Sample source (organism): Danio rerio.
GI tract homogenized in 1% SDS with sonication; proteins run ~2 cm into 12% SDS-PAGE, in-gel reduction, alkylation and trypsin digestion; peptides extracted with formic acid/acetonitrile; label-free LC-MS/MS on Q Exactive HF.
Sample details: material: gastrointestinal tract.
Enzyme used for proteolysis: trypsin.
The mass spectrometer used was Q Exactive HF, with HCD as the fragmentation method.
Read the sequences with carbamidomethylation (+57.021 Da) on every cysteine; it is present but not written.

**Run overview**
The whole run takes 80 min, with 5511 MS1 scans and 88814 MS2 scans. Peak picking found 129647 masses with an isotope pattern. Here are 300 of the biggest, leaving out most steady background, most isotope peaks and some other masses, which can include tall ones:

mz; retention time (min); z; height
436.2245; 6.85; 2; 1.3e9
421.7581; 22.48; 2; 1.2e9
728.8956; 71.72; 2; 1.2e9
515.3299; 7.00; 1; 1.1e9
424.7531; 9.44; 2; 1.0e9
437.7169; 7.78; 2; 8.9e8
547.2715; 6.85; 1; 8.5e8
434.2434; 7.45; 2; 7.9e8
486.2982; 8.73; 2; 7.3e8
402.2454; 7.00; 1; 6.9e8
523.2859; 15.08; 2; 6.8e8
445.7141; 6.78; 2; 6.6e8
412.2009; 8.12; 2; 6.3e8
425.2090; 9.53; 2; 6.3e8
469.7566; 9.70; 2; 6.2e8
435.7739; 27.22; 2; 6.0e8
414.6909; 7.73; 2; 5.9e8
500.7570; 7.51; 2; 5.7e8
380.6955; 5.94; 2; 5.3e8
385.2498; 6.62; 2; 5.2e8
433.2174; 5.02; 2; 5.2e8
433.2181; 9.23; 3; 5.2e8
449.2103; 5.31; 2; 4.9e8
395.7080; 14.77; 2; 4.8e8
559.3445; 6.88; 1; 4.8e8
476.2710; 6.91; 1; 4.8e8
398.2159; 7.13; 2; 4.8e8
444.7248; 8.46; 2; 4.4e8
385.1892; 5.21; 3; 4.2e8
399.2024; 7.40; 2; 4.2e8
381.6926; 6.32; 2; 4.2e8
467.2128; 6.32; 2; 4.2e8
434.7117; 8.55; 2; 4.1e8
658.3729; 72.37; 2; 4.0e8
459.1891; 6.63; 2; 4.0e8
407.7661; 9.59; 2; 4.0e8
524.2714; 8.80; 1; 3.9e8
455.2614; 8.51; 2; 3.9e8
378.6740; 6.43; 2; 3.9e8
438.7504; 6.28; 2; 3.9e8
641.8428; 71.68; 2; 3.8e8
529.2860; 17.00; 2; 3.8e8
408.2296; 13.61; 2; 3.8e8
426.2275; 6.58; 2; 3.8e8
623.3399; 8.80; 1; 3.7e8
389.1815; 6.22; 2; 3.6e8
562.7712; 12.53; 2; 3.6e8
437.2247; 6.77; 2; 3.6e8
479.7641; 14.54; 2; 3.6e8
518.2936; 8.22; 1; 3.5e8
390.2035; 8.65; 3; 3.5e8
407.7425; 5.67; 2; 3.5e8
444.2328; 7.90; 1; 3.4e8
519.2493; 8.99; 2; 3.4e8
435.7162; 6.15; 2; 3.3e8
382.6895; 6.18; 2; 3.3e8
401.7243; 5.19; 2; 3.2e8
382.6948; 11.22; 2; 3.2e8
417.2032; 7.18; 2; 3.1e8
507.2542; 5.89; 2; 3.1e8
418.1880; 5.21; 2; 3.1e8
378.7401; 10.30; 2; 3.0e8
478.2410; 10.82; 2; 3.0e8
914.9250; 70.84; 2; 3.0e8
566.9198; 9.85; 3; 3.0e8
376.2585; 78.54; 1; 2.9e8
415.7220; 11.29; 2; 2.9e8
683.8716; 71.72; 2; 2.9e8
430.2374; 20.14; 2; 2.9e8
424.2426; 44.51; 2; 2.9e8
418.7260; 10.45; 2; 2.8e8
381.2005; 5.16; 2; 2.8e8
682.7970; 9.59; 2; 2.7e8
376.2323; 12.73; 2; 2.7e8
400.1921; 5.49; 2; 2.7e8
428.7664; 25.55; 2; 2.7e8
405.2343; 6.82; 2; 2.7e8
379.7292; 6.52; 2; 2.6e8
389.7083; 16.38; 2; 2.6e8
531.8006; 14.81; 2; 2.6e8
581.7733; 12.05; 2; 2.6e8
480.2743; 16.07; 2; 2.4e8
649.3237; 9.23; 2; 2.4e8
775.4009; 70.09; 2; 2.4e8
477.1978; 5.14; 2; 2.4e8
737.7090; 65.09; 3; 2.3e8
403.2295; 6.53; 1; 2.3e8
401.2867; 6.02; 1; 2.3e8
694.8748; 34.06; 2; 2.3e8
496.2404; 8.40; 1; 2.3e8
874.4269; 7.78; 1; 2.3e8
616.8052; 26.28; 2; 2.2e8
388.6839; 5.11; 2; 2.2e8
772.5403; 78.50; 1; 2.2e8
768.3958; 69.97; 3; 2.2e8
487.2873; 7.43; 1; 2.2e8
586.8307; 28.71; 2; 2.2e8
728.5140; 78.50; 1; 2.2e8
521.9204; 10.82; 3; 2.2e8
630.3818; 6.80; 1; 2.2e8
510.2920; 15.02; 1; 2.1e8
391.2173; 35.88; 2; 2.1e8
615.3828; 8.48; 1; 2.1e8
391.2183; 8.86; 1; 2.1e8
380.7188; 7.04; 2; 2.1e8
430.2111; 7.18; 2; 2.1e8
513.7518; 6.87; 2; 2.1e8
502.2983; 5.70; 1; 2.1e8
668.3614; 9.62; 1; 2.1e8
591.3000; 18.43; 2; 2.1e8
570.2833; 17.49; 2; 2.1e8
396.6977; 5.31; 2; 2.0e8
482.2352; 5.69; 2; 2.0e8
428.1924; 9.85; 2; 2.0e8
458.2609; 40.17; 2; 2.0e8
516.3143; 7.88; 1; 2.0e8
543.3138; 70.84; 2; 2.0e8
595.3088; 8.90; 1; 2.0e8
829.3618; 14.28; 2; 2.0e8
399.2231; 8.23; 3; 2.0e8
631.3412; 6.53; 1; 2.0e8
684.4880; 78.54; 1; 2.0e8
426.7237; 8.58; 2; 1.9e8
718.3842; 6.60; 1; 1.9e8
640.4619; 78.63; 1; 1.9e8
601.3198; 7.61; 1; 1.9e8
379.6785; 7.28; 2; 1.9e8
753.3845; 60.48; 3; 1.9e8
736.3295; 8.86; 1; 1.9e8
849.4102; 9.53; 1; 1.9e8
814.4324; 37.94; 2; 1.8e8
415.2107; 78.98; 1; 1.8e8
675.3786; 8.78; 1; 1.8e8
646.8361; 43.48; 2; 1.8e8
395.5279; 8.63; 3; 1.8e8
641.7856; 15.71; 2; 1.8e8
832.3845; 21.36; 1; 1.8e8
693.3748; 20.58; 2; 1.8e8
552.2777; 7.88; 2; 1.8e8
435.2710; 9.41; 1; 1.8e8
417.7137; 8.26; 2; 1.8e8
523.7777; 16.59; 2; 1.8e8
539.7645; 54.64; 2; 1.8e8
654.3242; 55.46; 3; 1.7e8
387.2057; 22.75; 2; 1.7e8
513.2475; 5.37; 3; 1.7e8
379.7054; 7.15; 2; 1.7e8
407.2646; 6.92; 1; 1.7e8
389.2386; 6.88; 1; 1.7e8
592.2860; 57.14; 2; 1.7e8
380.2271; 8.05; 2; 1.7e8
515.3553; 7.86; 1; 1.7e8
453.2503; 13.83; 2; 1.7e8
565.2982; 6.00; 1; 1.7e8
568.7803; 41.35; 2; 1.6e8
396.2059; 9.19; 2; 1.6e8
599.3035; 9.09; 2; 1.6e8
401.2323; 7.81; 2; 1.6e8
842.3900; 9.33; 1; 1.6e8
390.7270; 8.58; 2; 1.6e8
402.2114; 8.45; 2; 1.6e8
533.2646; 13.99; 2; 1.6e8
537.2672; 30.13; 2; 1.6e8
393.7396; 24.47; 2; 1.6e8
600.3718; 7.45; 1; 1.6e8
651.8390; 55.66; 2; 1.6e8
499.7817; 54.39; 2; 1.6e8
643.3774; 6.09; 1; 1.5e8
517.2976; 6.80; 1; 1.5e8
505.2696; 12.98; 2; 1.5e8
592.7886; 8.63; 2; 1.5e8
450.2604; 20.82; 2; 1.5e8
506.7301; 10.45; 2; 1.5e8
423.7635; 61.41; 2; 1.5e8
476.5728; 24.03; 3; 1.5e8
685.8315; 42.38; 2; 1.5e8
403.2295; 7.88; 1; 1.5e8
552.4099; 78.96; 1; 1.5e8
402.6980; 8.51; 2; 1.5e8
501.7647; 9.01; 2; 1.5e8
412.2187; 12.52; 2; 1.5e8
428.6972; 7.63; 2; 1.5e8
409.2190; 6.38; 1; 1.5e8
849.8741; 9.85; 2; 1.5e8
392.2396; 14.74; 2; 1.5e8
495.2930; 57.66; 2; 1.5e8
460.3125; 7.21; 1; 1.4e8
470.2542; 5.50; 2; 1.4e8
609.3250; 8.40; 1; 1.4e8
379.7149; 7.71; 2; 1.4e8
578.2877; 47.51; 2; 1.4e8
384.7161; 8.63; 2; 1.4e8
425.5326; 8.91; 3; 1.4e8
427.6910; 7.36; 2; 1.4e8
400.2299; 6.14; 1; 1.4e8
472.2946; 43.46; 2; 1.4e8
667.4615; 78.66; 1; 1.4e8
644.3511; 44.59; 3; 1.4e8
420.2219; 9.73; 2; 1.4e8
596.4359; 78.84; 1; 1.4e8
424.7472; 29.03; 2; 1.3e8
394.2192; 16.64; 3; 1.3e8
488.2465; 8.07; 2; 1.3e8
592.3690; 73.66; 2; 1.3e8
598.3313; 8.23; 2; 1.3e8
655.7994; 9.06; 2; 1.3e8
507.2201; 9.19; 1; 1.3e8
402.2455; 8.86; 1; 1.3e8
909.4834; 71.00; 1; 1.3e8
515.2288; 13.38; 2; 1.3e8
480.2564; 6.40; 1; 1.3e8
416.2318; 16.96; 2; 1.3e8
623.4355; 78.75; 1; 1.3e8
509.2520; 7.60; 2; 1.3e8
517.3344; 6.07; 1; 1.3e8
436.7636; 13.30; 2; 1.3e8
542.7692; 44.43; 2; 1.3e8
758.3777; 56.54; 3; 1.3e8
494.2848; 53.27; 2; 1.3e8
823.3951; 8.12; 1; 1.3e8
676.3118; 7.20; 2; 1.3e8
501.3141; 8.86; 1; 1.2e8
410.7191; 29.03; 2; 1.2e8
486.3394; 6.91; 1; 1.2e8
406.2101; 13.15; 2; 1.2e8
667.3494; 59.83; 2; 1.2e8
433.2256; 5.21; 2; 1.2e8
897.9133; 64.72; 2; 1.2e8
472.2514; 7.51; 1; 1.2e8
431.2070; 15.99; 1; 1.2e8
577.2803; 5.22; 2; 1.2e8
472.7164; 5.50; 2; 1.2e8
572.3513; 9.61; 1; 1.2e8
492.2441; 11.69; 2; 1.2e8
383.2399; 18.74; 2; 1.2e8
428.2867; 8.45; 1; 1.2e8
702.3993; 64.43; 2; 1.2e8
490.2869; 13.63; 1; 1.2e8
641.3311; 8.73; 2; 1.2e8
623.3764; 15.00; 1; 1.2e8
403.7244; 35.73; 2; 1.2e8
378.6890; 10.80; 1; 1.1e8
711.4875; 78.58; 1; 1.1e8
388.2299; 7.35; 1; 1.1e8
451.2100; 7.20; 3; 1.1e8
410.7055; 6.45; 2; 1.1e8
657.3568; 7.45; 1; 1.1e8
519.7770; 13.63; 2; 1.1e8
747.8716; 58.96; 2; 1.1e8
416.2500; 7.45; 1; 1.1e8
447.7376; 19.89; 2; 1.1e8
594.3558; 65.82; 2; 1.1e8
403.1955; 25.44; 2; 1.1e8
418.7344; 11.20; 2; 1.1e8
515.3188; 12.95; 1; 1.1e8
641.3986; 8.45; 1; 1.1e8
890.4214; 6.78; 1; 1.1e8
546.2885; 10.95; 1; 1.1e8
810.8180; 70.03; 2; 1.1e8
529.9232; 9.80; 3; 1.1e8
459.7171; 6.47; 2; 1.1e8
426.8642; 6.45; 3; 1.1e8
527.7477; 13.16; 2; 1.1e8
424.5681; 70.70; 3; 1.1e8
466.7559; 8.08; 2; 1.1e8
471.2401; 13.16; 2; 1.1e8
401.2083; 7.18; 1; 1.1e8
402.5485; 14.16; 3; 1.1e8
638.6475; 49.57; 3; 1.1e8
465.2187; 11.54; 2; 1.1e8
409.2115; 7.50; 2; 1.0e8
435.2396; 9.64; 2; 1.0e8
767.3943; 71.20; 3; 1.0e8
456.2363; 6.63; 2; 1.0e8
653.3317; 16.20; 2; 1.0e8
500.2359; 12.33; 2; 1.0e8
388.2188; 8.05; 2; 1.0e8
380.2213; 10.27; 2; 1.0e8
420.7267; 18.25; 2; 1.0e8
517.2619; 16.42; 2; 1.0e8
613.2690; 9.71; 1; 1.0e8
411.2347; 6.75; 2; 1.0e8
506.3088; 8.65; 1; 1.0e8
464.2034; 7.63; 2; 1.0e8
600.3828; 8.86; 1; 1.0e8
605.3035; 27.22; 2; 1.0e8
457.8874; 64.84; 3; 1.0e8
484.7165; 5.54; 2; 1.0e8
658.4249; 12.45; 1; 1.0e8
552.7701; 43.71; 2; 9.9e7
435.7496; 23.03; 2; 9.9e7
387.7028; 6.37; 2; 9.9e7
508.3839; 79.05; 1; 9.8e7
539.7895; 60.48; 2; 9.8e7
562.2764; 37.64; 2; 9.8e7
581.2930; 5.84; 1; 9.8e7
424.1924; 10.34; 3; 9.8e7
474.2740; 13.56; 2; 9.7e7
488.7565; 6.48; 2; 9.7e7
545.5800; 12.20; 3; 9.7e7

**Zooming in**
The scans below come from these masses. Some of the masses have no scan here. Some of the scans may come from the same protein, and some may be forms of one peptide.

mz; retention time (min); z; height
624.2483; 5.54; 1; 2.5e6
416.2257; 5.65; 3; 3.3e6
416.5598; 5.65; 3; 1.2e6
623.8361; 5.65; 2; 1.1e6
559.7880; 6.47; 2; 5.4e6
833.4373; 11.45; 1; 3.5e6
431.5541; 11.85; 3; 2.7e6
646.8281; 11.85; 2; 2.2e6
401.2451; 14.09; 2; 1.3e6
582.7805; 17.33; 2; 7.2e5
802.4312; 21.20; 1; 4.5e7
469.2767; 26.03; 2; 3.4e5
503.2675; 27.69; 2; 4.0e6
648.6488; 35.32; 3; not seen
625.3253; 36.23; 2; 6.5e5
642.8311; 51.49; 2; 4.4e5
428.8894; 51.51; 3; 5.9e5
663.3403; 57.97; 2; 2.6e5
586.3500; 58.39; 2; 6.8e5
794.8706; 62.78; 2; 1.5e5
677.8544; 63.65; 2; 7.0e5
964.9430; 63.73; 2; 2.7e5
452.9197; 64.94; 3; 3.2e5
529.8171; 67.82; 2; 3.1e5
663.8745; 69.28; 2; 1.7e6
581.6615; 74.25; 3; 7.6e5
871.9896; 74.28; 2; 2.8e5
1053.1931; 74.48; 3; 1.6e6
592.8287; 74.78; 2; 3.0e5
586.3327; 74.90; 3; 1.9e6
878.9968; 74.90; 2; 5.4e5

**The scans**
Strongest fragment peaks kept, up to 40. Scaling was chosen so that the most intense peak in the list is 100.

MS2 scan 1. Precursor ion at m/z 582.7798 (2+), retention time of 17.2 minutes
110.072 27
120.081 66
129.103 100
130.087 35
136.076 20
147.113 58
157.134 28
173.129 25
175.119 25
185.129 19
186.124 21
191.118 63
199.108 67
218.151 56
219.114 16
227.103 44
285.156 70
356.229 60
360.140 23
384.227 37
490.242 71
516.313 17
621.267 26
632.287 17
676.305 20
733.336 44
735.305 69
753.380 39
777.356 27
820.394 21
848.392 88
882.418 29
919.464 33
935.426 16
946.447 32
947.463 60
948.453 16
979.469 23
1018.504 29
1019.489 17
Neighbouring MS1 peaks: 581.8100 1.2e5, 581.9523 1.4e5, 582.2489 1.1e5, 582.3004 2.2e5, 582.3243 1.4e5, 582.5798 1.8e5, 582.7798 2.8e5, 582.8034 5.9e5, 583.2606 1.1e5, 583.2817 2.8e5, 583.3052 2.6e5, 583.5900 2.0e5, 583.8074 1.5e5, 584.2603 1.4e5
Peak labels: 360.14 y3 +PED, 632.29 y6 +SGK, 733.34 y7 +T, 946.45 y10 +GGV, 219.11 b2 +AF, 191.12 a2, 120.08 immonium F
Candidate sequences:
  AFGGVTSGKPED - 80%
Source protein: Complex I assembly factor ACAD9, mitochondrial (acad9, Q1ED16), if the peptide is right

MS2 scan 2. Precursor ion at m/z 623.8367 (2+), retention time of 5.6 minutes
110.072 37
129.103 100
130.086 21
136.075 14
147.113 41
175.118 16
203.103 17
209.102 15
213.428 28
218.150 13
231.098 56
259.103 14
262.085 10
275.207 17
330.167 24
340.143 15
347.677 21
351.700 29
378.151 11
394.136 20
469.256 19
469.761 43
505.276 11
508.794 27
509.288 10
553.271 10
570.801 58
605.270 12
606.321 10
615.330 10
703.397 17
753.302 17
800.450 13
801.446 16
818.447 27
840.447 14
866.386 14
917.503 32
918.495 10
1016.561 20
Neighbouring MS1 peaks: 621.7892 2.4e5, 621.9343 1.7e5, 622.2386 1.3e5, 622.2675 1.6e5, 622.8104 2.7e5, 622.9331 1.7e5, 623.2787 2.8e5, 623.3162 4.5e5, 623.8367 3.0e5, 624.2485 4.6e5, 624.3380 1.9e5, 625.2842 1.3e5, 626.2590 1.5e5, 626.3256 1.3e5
Peak labels: 147.11 y1 +K, 275.21 y2 +K, 703.40 y6, 818.45 y7 +D, 917.50 y8 +V, 1016.56 y9 +V, 508.79 y9^2+, 231.10 b2 +TE, 330.17 b3 +V, 129.10 y1-18, 130.09 y1-17, 203.10 a2, 615.33 prec-17^2+
Candidate sequences:
  TEVVDKDGQKK - 99%
Source protein: Complex I assembly factor ACAD9, mitochondrial (acad9, Q1ED16)

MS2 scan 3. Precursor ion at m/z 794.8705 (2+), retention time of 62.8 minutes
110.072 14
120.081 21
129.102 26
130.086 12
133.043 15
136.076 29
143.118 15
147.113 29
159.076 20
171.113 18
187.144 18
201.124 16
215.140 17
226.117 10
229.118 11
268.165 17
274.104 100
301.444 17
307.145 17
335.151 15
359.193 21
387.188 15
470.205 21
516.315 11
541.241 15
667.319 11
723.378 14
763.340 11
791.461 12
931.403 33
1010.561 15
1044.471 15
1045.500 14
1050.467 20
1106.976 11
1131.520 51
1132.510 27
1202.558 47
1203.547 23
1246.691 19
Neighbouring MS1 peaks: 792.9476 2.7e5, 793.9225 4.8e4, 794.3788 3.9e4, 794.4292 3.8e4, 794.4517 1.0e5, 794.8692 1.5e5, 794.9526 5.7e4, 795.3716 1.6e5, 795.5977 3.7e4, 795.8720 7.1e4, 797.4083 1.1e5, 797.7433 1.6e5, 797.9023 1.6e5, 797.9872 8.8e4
Peak labels: 147.11 y1 +K, 307.15 y2 +C, 470.21 y3 +Y, 541.24 y4 +A, 931.40 y7 +DQF, 1044.47 y8 +L, 1131.52 y9 +S, 1202.56 y10 +A, 159.08 b2 +TG, 274.10 b3 +D, 387.19 b4 +I, 129.10 y1-18, 130.09 y1-17, 359.19 a4, 201.12 int. SL, 229.12 int. DI, 120.08 immonium F, 133.04 immonium C(cam), 136.08 immonium Y
Candidate sequences:
  TGDIASLDQFAYCK - 99%
Source protein: Medium-chain acyl-CoA ligase ACSF2, mitochondrial (acsf2, Q0P4F7)

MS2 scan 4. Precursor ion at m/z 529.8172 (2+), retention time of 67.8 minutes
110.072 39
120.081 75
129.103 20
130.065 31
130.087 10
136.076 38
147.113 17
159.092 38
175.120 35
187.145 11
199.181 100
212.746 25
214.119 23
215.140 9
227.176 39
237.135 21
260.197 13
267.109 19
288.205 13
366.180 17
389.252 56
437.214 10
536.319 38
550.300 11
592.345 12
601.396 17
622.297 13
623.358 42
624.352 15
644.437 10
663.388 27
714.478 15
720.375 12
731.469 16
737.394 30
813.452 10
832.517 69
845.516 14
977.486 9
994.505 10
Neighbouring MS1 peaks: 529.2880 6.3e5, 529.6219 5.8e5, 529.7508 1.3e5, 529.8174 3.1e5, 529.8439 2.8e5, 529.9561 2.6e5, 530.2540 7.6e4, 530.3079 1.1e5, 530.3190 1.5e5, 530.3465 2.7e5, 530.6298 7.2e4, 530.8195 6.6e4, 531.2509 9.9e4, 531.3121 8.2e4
Peak labels: 147.11 y1 +K, 260.20 y2 +L, 601.40 y5 +VIE, 714.48 y6 +L, 845.52 y7 +M, 214.12 b2 +VN, 129.10 y1-18, 130.09 y1-17
Candidate sequences:
  VNMLVIELK - 90%
Source protein: Cytoplasmic dynein 1 heavy chain 1 isoform X2 (dync1h1, A0AC58HM80)
Probable co-eluting peptide: IIVHEAWNSFTIR [z=3] - 175.12 y1, 227.18 b2, 288.21 y2, 389.25 y3, 536.32 y4, 592.35 b5, 663.39 b6, 737.39 y6, 994.51 y8

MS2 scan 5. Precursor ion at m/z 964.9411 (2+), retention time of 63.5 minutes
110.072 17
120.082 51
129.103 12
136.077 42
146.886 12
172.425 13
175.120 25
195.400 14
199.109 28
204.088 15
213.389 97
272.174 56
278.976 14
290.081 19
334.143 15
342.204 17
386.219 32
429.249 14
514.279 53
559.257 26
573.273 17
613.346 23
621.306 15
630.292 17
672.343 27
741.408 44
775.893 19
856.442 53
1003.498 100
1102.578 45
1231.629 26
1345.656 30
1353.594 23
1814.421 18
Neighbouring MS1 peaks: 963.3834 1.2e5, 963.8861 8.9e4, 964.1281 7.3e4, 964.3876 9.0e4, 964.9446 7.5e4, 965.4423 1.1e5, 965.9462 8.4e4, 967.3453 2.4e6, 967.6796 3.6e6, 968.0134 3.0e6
Peak labels: 175.12 y1 +R, 272.17 y2 +P, 386.22 y3 +N, 514.28 y4 +Q, 613.35 y5 +V, 741.41 y6 +Q, 856.44 y7 +D, 1003.50 y8 +F, 1102.58 y9 +V, 1231.63 y10 +E, 1345.66 y11 +N, 334.14 int. FGE, 120.08 immonium F, 136.08 immonium Y
Candidate sequences:
  YSFGENEVFDQVQNPR - 99%
Source protein: Acyltransferase (mogat2, F1R0E7)

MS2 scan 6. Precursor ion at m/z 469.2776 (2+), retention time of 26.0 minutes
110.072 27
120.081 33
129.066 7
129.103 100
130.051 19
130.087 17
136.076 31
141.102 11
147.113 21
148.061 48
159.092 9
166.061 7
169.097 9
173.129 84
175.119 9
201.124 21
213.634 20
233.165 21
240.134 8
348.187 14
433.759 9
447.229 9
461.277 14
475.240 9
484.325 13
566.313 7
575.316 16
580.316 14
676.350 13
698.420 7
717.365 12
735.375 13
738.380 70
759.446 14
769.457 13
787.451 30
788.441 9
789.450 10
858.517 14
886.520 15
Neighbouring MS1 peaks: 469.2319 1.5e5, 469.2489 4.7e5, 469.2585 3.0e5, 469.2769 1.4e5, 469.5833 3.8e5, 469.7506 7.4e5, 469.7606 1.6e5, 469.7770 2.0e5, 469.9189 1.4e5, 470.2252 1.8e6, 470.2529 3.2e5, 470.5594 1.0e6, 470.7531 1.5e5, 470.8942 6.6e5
Peak labels: 175.12 y1 +R, 484.33 y4 +PLV, 698.42 y6 +DV, 769.46 y7 +A, 433.76 y8^2+ +P, 169.10 b2 +AP, 240.13 b3 +A, 141.10 a2
Candidate sequences:
  APADVPLVR - 90%
Source protein: Acyltransferase (mogat2, F1R0E7)

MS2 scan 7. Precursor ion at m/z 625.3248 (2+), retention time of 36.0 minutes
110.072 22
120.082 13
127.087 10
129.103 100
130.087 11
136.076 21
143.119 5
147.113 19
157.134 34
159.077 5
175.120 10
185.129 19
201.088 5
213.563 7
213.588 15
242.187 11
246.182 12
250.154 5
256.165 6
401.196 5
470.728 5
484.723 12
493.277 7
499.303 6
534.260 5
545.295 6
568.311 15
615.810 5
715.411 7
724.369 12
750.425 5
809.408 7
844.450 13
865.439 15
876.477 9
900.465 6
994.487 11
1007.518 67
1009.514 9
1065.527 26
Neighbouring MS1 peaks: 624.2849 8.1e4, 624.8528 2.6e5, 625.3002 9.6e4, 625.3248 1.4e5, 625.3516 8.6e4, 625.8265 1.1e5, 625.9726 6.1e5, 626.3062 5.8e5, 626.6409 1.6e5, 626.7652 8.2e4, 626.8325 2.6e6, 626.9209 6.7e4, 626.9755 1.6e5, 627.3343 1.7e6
Peak labels: 147.11 y1 +K, 493.28 y4 +AQF, 750.43 y7 +ASV, 865.44 y8 +D, 994.49 y9 +E, 1065.53 y10 +A, 185.13 b2 +AI, 256.17 b3 +A, 129.10 y1-18, 130.09 y1-17, 157.13 a2, 120.08 immonium F
Candidate sequences:
  AIAEDASVAQFK - 99%
Source protein: Ubiquilin-4 (ubqln4, Q4G000)

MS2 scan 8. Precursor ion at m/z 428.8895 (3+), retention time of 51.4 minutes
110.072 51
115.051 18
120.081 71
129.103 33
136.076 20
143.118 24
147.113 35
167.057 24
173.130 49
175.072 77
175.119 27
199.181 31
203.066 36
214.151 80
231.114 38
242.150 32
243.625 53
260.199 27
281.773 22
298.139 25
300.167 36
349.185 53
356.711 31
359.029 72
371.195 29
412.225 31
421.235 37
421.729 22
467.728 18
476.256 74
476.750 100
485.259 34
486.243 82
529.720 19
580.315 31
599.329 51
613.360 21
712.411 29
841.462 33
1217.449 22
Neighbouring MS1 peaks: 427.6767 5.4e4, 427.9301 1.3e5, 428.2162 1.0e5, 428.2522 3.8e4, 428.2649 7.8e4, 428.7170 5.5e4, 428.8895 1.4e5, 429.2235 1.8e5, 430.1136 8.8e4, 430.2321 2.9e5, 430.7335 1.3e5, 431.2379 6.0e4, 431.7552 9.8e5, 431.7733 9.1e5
Peak labels: 175.12 y1 +R, 349.19 y3 +SS, 486.24 y4 +H, 243.63 y4^2+, 599.33 y5 +L, 300.17 y5^2+, 712.41 y6 +L, 356.71 y6^2+, 841.46 y7 +E, 421.24 y7^2+, 485.26 y8^2+ +Q, 203.07 b2 +DS, 412.23 y7-18^2+, 476.26 y8-18^2+, 476.75 y8-17^2+, 298.14 b3-18, 175.07 a2, 242.15 int. LQ, 371.20 int. LQE, 110.07 immonium H
Candidate sequences:
  DSLQELLHSSR - 99%
Source protein: Protein FAM91A1 (fam91a1, Q6TEP1)

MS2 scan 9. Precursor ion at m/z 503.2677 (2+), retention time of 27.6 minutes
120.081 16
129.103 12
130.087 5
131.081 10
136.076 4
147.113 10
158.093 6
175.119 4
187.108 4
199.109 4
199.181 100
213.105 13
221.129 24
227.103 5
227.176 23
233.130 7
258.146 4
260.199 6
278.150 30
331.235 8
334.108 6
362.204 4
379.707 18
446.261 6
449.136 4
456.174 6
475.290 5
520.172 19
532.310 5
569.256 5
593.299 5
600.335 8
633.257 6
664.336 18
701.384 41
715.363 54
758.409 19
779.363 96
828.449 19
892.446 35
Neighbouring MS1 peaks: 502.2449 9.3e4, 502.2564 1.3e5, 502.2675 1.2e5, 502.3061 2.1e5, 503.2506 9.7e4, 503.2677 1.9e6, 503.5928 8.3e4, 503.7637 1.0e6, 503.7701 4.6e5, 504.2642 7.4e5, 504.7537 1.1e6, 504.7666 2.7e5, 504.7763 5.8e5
Peak labels: 147.11 y1 +K, 260.20 y2 +I, 331.24 y3 +A, 446.26 y4 +D, 593.30 y5 +M(+15.99), 664.34 y6 +A, 779.36 y7 +D, 892.45 y8 +L, 227.18 b2 +IL, 129.10 y1-18, 130.09 y1-17, 600.34 y6-64, 715.36 y7-64, 828.45 y8-64, 199.18 a2, 334.11 int. DAM(+15.99), 449.14 int. DAM(+15.99)D
Candidate sequences:
  ILDAM(+15.99)DAIK - 99%
Source protein: Carbonic anhydrase (ca2, A0A8M1PBD2)

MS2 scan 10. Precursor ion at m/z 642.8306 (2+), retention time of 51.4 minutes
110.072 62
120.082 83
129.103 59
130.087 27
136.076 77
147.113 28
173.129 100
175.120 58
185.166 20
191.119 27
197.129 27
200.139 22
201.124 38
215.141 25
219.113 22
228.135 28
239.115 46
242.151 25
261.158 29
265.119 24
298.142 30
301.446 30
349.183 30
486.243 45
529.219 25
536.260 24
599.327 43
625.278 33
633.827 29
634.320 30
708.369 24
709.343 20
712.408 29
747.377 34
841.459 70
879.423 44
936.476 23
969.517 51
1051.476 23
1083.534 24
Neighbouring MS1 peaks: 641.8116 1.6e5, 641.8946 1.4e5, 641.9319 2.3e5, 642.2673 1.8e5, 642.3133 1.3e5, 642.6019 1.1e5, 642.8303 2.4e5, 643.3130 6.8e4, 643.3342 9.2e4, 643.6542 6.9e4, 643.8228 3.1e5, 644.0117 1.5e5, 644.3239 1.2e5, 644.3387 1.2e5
Same neutral mass as scan 8, in a different charge state and at about the same time. Shared peaks include scan 8's y1, y3, y4, y5, y6 and y7.
Peak labels: 175.12 y1 +R, 349.18 y3 +SS, 486.24 y4 +H, 599.33 y5 +L, 712.41 y6 +L, 841.46 y7 +E, 969.52 y8 +Q, 936.48 b8, 298.14 b3-18, 633.83 prec-18^2+, 634.32 prec-17^2+, 110.07 immonium H
Candidate sequences:
  DSLQELLHSSR - 99%
Source protein: Protein FAM91A1 (fam91a1, Q6TEP1)

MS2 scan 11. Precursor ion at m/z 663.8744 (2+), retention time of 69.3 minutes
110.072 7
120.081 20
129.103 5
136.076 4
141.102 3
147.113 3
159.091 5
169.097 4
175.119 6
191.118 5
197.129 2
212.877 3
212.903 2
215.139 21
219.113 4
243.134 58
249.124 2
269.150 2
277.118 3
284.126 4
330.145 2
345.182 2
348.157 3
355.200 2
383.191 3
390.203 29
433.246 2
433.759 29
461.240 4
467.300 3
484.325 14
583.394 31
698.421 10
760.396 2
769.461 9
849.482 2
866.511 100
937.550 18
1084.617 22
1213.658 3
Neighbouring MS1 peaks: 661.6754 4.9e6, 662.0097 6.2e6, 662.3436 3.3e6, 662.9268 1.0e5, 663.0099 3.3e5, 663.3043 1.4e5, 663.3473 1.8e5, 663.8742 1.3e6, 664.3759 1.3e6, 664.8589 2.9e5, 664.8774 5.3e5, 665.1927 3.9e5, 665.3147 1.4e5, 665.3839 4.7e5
Against scan 6, this peptide measures about 389.19 Da heavier. Shared peaks include scan 6's y1, y4, y6, y7 and y8^2+.
Peak labels: 175.12 y1 +R, 484.33 y4 +PLV, 583.39 y5 +V, 698.42 y6 +D, 769.46 y7 +A, 866.51 y8 +P, 433.76 y8^2+, 937.55 y9 +A, 1084.62 y10 +F, 1213.66 y11 +E, 243.13 b2 +IE, 390.20 b3 +F, 461.24 b4 +A, 467.30 y4-17, 849.48 y8-17, 215.14 a2, 433.25 a4, 141.10 int. AP-28, 169.10 int. AP, 191.12 int. FA-28, 197.13 int. VP, 219.11 int. FA, 249.12 int. EF-28, 277.12 int. EF, 284.13 int. PAD, 330.15 int. EFA-18, 348.16 int. EFA, 383.19 int. PADV, 120.08 immonium F
Candidate sequences:
  IEFAPADVPLVR - 99%
Source protein: Acyltransferase (mogat2, F1R0E7)

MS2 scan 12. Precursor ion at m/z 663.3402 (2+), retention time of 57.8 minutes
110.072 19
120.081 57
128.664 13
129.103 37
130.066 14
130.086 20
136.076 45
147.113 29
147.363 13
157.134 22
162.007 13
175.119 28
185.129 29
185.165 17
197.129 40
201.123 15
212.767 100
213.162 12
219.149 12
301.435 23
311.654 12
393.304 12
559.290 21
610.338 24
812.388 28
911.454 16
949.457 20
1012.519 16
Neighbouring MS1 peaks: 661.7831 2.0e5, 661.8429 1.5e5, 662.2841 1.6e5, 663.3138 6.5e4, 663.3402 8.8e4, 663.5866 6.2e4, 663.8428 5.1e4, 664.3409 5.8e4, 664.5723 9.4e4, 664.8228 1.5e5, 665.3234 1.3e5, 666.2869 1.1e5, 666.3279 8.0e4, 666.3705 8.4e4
Peak labels: 147.11 y1 +K, 812.39 y6, 911.45 y7 +V, 1012.52 y8 +T, 185.13 b2 +LA, 129.10 y1-18, 130.09 y1-17, 157.13 a2, 120.08 immonium F
Candidate sequences:
  LAETVFNFQEK - 90%
Source protein: Cytoplasmic dynein 1 heavy chain 1 isoform X2 (dync1h1, A0AC58HM80)

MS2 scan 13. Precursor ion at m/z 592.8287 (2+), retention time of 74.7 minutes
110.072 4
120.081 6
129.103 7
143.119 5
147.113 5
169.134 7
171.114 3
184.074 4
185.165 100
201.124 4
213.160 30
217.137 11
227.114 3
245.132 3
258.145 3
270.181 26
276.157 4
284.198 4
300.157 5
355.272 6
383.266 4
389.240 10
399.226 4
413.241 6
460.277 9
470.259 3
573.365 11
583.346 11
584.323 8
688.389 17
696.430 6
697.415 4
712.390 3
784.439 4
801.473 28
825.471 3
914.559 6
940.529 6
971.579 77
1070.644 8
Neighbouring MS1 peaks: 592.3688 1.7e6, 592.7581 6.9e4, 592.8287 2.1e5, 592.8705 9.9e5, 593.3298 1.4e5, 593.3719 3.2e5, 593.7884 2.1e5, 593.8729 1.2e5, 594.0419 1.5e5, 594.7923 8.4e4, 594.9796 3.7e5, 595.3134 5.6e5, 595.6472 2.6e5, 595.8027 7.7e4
Peak labels: 227.11 y2 +HA, 584.32 y5 +PLF, 697.42 y6 +L, 784.44 y7 +S, 940.53 y9 +GV, 245.13 b2 +IM, 217.14 a2, 110.07 immonium H, 120.08 immonium F
Candidate sequences:
  IMGVSLPLFHA - 85%
Source protein: Acyltransferase (mogat2, F1R0E7)

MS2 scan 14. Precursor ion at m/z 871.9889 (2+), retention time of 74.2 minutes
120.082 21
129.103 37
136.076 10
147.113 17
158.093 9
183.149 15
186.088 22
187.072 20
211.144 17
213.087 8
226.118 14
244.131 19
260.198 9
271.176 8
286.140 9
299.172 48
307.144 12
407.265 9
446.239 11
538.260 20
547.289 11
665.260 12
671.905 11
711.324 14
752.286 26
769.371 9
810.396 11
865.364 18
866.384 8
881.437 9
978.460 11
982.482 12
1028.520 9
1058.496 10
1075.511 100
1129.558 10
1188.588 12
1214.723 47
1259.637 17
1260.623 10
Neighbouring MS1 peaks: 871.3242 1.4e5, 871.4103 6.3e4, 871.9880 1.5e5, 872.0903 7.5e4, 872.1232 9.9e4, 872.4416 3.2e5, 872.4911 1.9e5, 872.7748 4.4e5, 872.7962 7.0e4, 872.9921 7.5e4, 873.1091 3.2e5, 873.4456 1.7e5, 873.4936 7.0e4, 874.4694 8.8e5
Peak labels: 147.11 y1 +K, 260.20 y2 +L, 407.27 y3 +F, 1214.72 y12, 671.91 y13^2+ +K, 187.07 b2 +DA, 286.14 b3 +V, 982.48 b10, 129.10 y1-18, 120.08 immonium F
Candidate sequences:
  DAVDKPDGLAVVGVFLK - 99%
Source protein: Carbonic anhydrase (ca2, A0A8M1PBD2)

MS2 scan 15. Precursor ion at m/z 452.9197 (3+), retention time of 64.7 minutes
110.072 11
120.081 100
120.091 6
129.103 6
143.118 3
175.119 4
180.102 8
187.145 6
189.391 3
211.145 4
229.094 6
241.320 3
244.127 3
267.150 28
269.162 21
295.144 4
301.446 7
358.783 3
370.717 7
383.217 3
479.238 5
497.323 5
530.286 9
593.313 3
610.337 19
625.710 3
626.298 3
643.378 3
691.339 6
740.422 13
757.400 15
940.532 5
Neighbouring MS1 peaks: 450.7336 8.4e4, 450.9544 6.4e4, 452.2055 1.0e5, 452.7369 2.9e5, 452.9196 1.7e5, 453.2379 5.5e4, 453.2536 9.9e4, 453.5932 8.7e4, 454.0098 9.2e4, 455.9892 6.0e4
Peak labels: 175.12 y1 +R, 383.22 y3 +HA, 530.29 y4 +F, 643.38 y5 +L, 740.42 y6 +P, 370.72 y6^2+, 940.53 y8 +SL, 211.15 int. LP, 110.07 immonium H, 120.08 immonium F
Candidate sequences:
  IM(+15.99)GVSLPLFHAR - 99%
Source protein: Acyltransferase (mogat2, F1R0E7)

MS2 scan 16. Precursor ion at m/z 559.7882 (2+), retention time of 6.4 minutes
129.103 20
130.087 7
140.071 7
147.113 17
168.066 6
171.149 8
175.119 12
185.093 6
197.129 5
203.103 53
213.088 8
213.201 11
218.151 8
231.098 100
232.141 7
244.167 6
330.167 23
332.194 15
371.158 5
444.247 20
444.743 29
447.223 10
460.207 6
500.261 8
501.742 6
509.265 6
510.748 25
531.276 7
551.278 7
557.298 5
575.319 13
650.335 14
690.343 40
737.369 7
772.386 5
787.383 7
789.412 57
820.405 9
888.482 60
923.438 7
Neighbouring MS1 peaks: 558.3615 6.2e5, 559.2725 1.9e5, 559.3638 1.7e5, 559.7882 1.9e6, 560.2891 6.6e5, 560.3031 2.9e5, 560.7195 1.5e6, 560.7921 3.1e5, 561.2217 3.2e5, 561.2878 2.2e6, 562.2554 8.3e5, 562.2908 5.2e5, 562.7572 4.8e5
Compared with scan 2, the neutral mass is about 128.10 Da lighter. The peaks in common include scan 2's b2, b3 and y1. Moved by the same mass, divided by the ion's charge: that scan's y7 to 690.34 (y6 here), y8 to 789.41 (y7 here), y9 to 888.48 (y8 here), y9^2+ to 444.74 (y8^2+ here).
Peak labels: 147.11 y1 +K, 332.19 y3 +GQ, 447.22 y4 +D, 575.32 y5 +K, 690.34 y6 +D, 789.41 y7 +V, 888.48 y8 +V, 444.74 y8^2+, 509.27 y9^2+ +E, 231.10 b2 +TE, 330.17 b3 +V, 787.38 b7, 129.10 y1-18, 130.09 y1-17, 772.39 y7-17, 500.26 y9-18^2+, 213.09 b2-18, 203.10 a2, 551.28 prec-17^2+
Candidate sequences:
  TEVVDKDGQK - 99%
Source protein: Complex I assembly factor ACAD9, mitochondrial (acad9, Q1ED16)

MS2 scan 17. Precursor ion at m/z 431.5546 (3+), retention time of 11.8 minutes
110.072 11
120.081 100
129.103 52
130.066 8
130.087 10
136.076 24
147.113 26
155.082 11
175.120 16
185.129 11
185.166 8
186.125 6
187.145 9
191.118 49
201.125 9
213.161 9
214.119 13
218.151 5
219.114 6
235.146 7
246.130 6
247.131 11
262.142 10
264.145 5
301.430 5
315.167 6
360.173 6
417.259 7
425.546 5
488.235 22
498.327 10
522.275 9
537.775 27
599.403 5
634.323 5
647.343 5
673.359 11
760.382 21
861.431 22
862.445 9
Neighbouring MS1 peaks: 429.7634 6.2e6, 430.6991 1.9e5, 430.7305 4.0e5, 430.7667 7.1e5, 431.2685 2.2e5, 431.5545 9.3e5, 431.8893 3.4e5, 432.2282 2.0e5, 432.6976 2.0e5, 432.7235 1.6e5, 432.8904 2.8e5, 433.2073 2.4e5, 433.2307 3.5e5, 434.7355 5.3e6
Peak labels: 147.11 y1 +K, 262.14 y2 +D, 488.24 y4 +PE, 673.36 y6 +GK, 760.38 y7 +S, 861.43 y8 +T, 537.78 y11^2+ +GGV, 219.11 b2 +AF, 129.10 y1-18, 130.09 y1-17, 191.12 a2, 425.55 prec-18^3+, 186.13 int. GK, 201.13 int. VT, 214.12 int. GGV, 315.17 int. GGVT, 120.08 immonium F
Candidate sequences:
  AFGGVTSGKPEDK - 99%
Source protein: Complex I assembly factor ACAD9, mitochondrial (acad9, Q1ED16)

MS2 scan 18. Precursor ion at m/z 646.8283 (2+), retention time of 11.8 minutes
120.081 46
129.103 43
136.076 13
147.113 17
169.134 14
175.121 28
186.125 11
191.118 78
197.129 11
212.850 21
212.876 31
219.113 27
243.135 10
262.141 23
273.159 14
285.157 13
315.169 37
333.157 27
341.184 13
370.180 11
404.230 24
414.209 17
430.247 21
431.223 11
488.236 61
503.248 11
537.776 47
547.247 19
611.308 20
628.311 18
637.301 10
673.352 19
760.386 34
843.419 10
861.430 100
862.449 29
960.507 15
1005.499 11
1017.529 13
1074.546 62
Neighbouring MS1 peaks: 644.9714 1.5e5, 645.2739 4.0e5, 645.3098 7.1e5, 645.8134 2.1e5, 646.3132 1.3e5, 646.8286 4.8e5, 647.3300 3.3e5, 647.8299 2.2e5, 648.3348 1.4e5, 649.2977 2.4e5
The same neutral mass as scan 17, at another charge and at about the same time. Recurring here: scan 17's b2, y1, y2, y4, y6, y7, y8 and y11^2+.
Peak labels: 147.11 y1 +K, 262.14 y2 +D, 488.24 y4 +PE, 673.35 y6 +GK, 760.39 y7 +S, 861.43 y8 +T, 431.22 y8^2+, 960.51 y9 +V, 1017.53 y10 +G, 1074.55 y11 +G, 537.78 y11^2+, 611.31 y12^2+ +F, 219.11 b2 +AF, 333.16 b4 +GG, 129.10 y1-18, 843.42 y8-18, 191.12 a2, 186.13 int. GK, 273.16 int. SGK, 315.17 int. GGVT, 120.08 immonium F
Candidate sequences:
  AFGGVTSGKPEDK - 99%
Source protein: Complex I assembly factor ACAD9, mitochondrial (acad9, Q1ED16)

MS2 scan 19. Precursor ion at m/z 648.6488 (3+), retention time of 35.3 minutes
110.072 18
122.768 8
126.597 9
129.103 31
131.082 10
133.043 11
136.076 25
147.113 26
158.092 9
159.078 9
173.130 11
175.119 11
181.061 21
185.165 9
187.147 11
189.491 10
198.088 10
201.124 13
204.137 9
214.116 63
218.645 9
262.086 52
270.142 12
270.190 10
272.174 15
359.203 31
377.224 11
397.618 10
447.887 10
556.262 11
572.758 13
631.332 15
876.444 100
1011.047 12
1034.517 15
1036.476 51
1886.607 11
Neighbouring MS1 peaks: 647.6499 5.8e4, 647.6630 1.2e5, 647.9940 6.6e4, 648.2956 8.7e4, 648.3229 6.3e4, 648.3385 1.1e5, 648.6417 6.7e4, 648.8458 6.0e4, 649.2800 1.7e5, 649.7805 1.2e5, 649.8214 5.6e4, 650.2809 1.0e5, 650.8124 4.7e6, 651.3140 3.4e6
Peak labels: no ion series assigned
Candidate sequences: not identified

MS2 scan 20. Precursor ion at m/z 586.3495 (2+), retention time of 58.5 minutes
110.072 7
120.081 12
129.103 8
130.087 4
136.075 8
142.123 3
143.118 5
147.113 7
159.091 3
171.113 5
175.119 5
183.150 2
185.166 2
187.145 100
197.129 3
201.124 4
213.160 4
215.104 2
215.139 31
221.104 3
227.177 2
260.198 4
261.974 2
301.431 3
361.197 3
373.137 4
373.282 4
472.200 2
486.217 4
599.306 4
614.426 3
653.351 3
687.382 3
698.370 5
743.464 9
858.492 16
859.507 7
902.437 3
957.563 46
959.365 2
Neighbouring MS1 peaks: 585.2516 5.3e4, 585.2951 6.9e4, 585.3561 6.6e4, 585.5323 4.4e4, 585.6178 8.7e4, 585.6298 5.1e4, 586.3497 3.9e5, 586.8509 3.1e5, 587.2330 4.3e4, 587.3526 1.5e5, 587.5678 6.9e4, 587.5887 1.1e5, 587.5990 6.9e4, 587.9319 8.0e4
Peak labels: 147.11 y1 +K, 260.20 y2 +L, 373.28 y3 +L, 614.43 y5 +QL, 743.46 y6 +E, 858.49 y7 +D, 957.56 y8 +V, 215.14 b2 +TI, 129.10 y1-18, 130.09 y1-17, 197.13 b2-18, 187.15 a2, 185.17 int. IV-28, 213.16 int. IV, 215.10 int. VD, 227.18 int. LL, 373.14 int. DEQ, 486.22 int. DEQL
Candidate sequences:
  TIVDEQLLLK - 99%
Source protein: Complex I assembly factor ACAD9, mitochondrial (acad9, Q1ED16)

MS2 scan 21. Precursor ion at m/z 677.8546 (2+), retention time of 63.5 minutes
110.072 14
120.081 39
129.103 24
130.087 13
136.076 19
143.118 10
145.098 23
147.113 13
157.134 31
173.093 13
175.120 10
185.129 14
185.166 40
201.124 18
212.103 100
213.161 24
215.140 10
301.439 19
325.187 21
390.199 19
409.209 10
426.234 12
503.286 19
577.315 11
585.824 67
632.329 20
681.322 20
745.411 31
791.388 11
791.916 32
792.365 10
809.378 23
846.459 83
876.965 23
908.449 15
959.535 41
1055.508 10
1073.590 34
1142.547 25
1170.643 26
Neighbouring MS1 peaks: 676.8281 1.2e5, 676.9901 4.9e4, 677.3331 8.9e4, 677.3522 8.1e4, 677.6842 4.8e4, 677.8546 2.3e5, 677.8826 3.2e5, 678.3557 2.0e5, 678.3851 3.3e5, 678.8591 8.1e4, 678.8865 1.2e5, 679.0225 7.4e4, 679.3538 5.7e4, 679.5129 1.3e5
Peak labels: 147.11 y1 +K, 681.32 y6, 809.38 y7 +Q, 908.45 y8 +V, 1055.51 y9 +F, 1142.55 y10 +S, 213.16 b2 +VL, 129.10 y1-18, 130.09 y1-17, 792.37 y7-17, 185.17 a2, 120.08 immonium F
Candidate sequences:
  VLSFVQSFQDGK - 99%
Source protein: Protein FAM91A1 (fam91a1, Q6TEP1)

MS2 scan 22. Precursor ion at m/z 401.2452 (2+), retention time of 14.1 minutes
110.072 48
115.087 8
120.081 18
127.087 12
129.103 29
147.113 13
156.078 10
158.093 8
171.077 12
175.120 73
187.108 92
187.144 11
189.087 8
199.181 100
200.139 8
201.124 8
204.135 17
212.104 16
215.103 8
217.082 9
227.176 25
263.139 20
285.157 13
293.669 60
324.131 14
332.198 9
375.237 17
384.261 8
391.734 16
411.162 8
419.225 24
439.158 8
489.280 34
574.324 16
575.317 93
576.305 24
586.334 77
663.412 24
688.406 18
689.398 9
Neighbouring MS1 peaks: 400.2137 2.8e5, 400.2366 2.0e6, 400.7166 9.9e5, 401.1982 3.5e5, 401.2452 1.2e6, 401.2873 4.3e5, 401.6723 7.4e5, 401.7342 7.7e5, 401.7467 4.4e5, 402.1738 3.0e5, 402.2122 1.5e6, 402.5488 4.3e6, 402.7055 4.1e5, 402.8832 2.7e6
Peak labels: 147.11 y1 +K, 204.14 y2 +G, 332.20 y4 +GA, 419.23 y5 +S, 575.32 y7 +GV, 688.41 y8 +I, 227.18 b2 +LI, 129.10 y1-18, 187.11 y2-17, 199.18 a2
Candidate sequences:
  LIGVSGAGK - 99%
Source protein: Cytoplasmic dynein 1 heavy chain 1 isoform X2 (dync1h1, A0AC58HM80)

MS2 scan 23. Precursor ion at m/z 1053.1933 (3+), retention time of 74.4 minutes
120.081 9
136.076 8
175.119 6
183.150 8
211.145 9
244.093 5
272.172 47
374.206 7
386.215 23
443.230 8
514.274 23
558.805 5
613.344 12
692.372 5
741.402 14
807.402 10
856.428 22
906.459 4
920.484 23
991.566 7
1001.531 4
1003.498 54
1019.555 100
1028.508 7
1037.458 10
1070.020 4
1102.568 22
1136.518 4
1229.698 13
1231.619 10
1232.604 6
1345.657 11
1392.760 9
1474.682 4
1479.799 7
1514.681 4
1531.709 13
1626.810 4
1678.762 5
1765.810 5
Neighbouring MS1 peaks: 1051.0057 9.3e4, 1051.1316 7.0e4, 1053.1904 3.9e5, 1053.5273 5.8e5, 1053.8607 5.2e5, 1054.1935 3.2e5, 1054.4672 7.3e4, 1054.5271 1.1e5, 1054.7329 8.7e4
Against scan 5, the neutral mass is about 1228.69 Da heavier. Shared peaks include that scan's y4, y5, y6, y7, y8, y9, y10 and y11.
Peak labels: 175.12 y1 +R, 272.17 y2 +P, 386.22 y3 +N, 514.27 y4 +Q, 613.34 y5 +V, 741.40 y6 +Q, 856.43 y7 +D, 1003.50 y8 +F, 1102.57 y9 +V, 1231.62 y10 +E, 1345.66 y11 +N, 1474.68 y12 +E, 1531.71 y13 +G, 1765.81 y15 +SF, 1070.02 y18^2+ +PIY, 692.37 b7, 807.40 b8 +D, 920.48 b9 +L, 1019.56 b10 +V, 558.81 b11^2+ +P, 1229.70 b12 +I, 1392.76 b13 +Y, 1479.80 b14 +S, 1028.51 b19^2+, 1514.68 y13-17, 991.57 a10, 183.15 int. PI-28, 211.15 int. PI, 244.09 int. EN, 374.21 int. PIY, 120.08 immonium F, 136.08 immonium Y
Candidate sequences:
  LAIEHGADLVPIYSFGENEVFDQVQNPR - 99%
Source protein: Acyltransferase (mogat2, F1R0E7)

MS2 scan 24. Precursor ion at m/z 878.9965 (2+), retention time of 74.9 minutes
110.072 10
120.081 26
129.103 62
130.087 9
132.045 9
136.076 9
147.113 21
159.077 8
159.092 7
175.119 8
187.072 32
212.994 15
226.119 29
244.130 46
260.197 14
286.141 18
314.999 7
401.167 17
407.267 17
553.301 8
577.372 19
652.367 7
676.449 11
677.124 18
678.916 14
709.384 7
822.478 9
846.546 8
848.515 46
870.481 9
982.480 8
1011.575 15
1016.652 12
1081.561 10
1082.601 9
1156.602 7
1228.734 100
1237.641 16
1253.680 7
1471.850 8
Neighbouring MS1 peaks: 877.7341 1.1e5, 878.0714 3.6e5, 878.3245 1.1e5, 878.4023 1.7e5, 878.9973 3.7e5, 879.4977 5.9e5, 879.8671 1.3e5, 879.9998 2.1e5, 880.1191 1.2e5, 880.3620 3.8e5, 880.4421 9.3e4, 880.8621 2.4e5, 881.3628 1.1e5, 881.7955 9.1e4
Peak labels: 147.11 y1 +K, 260.20 y2 +L, 407.27 y3 +F, 577.37 y5 +GI, 846.55 y8 +AVV, 1016.65 y10 +GL, 1228.73 y12 +PD, 678.92 y13^2+ +K, 1471.85 y14 +D, 187.07 b2 +DA, 286.14 b3 +V, 401.17 b4 +D, 982.48 b10, 1081.56 b11 +V, 1237.64 b13 +VG, 129.10 y1-18, 130.09 y1-17, 159.08 a2, 870.48 prec-17^2+, 244.13 int. DK, 553.30 int. PDGLAV, 120.08 immonium F
Candidate sequences:
  DAVDKPDGLAVVGIFLK - 99%
Source protein: a variant or close relative of Carbonic anhydrase (ca2, A0A8M1PBD2)

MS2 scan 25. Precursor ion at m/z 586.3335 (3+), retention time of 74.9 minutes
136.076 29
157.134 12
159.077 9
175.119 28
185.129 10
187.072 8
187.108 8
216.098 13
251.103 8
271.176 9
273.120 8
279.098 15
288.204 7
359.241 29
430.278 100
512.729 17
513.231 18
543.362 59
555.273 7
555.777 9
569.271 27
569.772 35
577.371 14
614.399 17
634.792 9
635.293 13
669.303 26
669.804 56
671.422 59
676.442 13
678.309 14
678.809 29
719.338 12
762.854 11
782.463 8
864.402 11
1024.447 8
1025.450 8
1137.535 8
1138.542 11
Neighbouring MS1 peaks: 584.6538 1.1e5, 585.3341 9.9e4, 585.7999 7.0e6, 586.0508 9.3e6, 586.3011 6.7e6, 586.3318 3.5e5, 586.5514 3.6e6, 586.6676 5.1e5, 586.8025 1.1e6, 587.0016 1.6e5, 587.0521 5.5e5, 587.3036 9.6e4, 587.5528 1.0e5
Peak labels: 577.37 y5, 676.44 y6 +V, 187.07 b2 +DA, 159.08 a2
Candidate sequences:
  DAVDKPDGLAVVGIFLK - 60%
Source protein: a variant or close relative of Carbonic anhydrase (ca2, A0A8M1PBD2), if the peptide is right
Probable co-eluting peptide: YDLAAHHSELMSVSQGAIAALR [z=4] - 175.12 y1, 279.10 b2, 288.20 y2, 359.24 y3, 430.28 y4, 543.36 y5, 614.40 y6, 671.42 y7, 1024.45 b9, 1137.54 b10

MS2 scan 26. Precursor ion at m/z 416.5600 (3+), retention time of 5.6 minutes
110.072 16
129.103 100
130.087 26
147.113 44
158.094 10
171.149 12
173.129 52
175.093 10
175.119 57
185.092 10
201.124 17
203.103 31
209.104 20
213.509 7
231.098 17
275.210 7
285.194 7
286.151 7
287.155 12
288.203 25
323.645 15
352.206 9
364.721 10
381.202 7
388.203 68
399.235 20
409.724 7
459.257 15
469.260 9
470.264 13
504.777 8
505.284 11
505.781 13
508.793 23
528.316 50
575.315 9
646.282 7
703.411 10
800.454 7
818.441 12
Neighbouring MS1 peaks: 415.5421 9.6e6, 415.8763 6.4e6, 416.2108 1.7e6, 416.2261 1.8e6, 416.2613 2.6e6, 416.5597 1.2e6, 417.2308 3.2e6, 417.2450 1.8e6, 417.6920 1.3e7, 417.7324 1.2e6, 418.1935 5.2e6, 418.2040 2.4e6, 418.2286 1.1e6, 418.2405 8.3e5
Peak labels: 147.11 y1 +K, 275.21 y2 +K, 575.32 y5 +DGQ, 703.41 y6 +K, 352.21 y6^2+, 818.44 y7 +D, 409.72 y7^2+, 459.26 y8^2+ +V, 508.79 y9^2+ +V, 231.10 b2 +TE, 129.10 y1-18, 130.09 y1-17, 203.10 a2
Candidate sequences:
  TEVVDKDGQKK isolated at M+1 - 99%
Source protein: Complex I assembly factor ACAD9, mitochondrial (acad9, Q1ED16)

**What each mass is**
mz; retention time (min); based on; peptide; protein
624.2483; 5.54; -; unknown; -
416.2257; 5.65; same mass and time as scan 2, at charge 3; TEVVDKDGQKK; acad9
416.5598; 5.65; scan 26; TEVVDKDGQKK isolated at M+1; acad9
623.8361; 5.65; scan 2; TEVVDKDGQKK; acad9
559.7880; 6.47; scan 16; TEVVDKDGQK; acad9
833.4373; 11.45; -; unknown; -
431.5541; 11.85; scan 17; AFGGVTSGKPEDK; acad9
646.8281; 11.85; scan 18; AFGGVTSGKPEDK; acad9
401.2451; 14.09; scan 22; LIGVSGAGK; dync1h1
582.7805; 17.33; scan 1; AFGGVTSGKPED (uncertain); acad9, if the peptide is right
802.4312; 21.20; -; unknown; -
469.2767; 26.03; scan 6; APADVPLVR; mogat2
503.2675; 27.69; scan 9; ILDAM(+15.99)DAIK; ca2
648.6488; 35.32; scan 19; unknown; -
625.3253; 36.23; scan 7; AIAEDASVAQFK; ubqln4
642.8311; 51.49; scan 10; DSLQELLHSSR; fam91a1
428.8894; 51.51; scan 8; DSLQELLHSSR; fam91a1
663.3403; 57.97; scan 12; LAETVFNFQEK; dync1h1
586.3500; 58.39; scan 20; TIVDEQLLLK; acad9
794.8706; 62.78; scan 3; TGDIASLDQFAYCK; acsf2
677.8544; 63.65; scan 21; VLSFVQSFQDGK; fam91a1
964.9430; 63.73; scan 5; YSFGENEVFDQVQNPR; mogat2
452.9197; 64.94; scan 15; IM(+15.99)GVSLPLFHAR; mogat2
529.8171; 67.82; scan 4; VNMLVIELK; dync1h1
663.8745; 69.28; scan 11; IEFAPADVPLVR; mogat2
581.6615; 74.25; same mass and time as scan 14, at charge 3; DAVDKPDGLAVVGVFLK; ca2
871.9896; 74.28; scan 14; DAVDKPDGLAVVGVFLK; ca2
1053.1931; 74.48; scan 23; LAIEHGADLVPIYSFGENEVFDQVQNPR; mogat2
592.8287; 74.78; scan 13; IMGVSLPLFHA; mogat2
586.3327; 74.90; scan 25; DAVDKPDGLAVVGIFLK (uncertain); a variant or close relative of ca2, if the peptide is right
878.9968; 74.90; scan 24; DAVDKPDGLAVVGIFLK; a variant or close relative of ca2

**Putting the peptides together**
- Scans 2, 16, 17, 18, 20 and 26: 4 peptides of Complex I assembly factor ACAD9, mitochondrial (acad9, Q1ED16). These scans cover residues 239-249, 260-272 and 531-540 of its 630 residues. Scan 1 may belong here too.
- Scans 4, 12 and 22: 3 peptides of Cytoplasmic dynein 1 heavy chain 1 isoform X2 (dync1h1, A0AC58HM80). These scans cover residues 835-845, 1395-1403 and 2933-2941 of its 4642 residues.
- Scans 5, 6, 11, 13, 15 and 23: 6 peptides of Acyltransferase (mogat2, F1R0E7). These scans cover residues 36-47, 246-273 and 287-298 of its 368 residues.
- Scans 8, 10 and 21: 2 peptides of Protein FAM91A1 (fam91a1, Q6TEP1). These scans cover residues 746-756 and 762-773 of its 831 residues.
- Scans 9, 14 and 24: 3 peptides of Carbonic anhydrase (ca2, A0A8M1PBD2) or of its close relatives. Scan 25 may belong here too.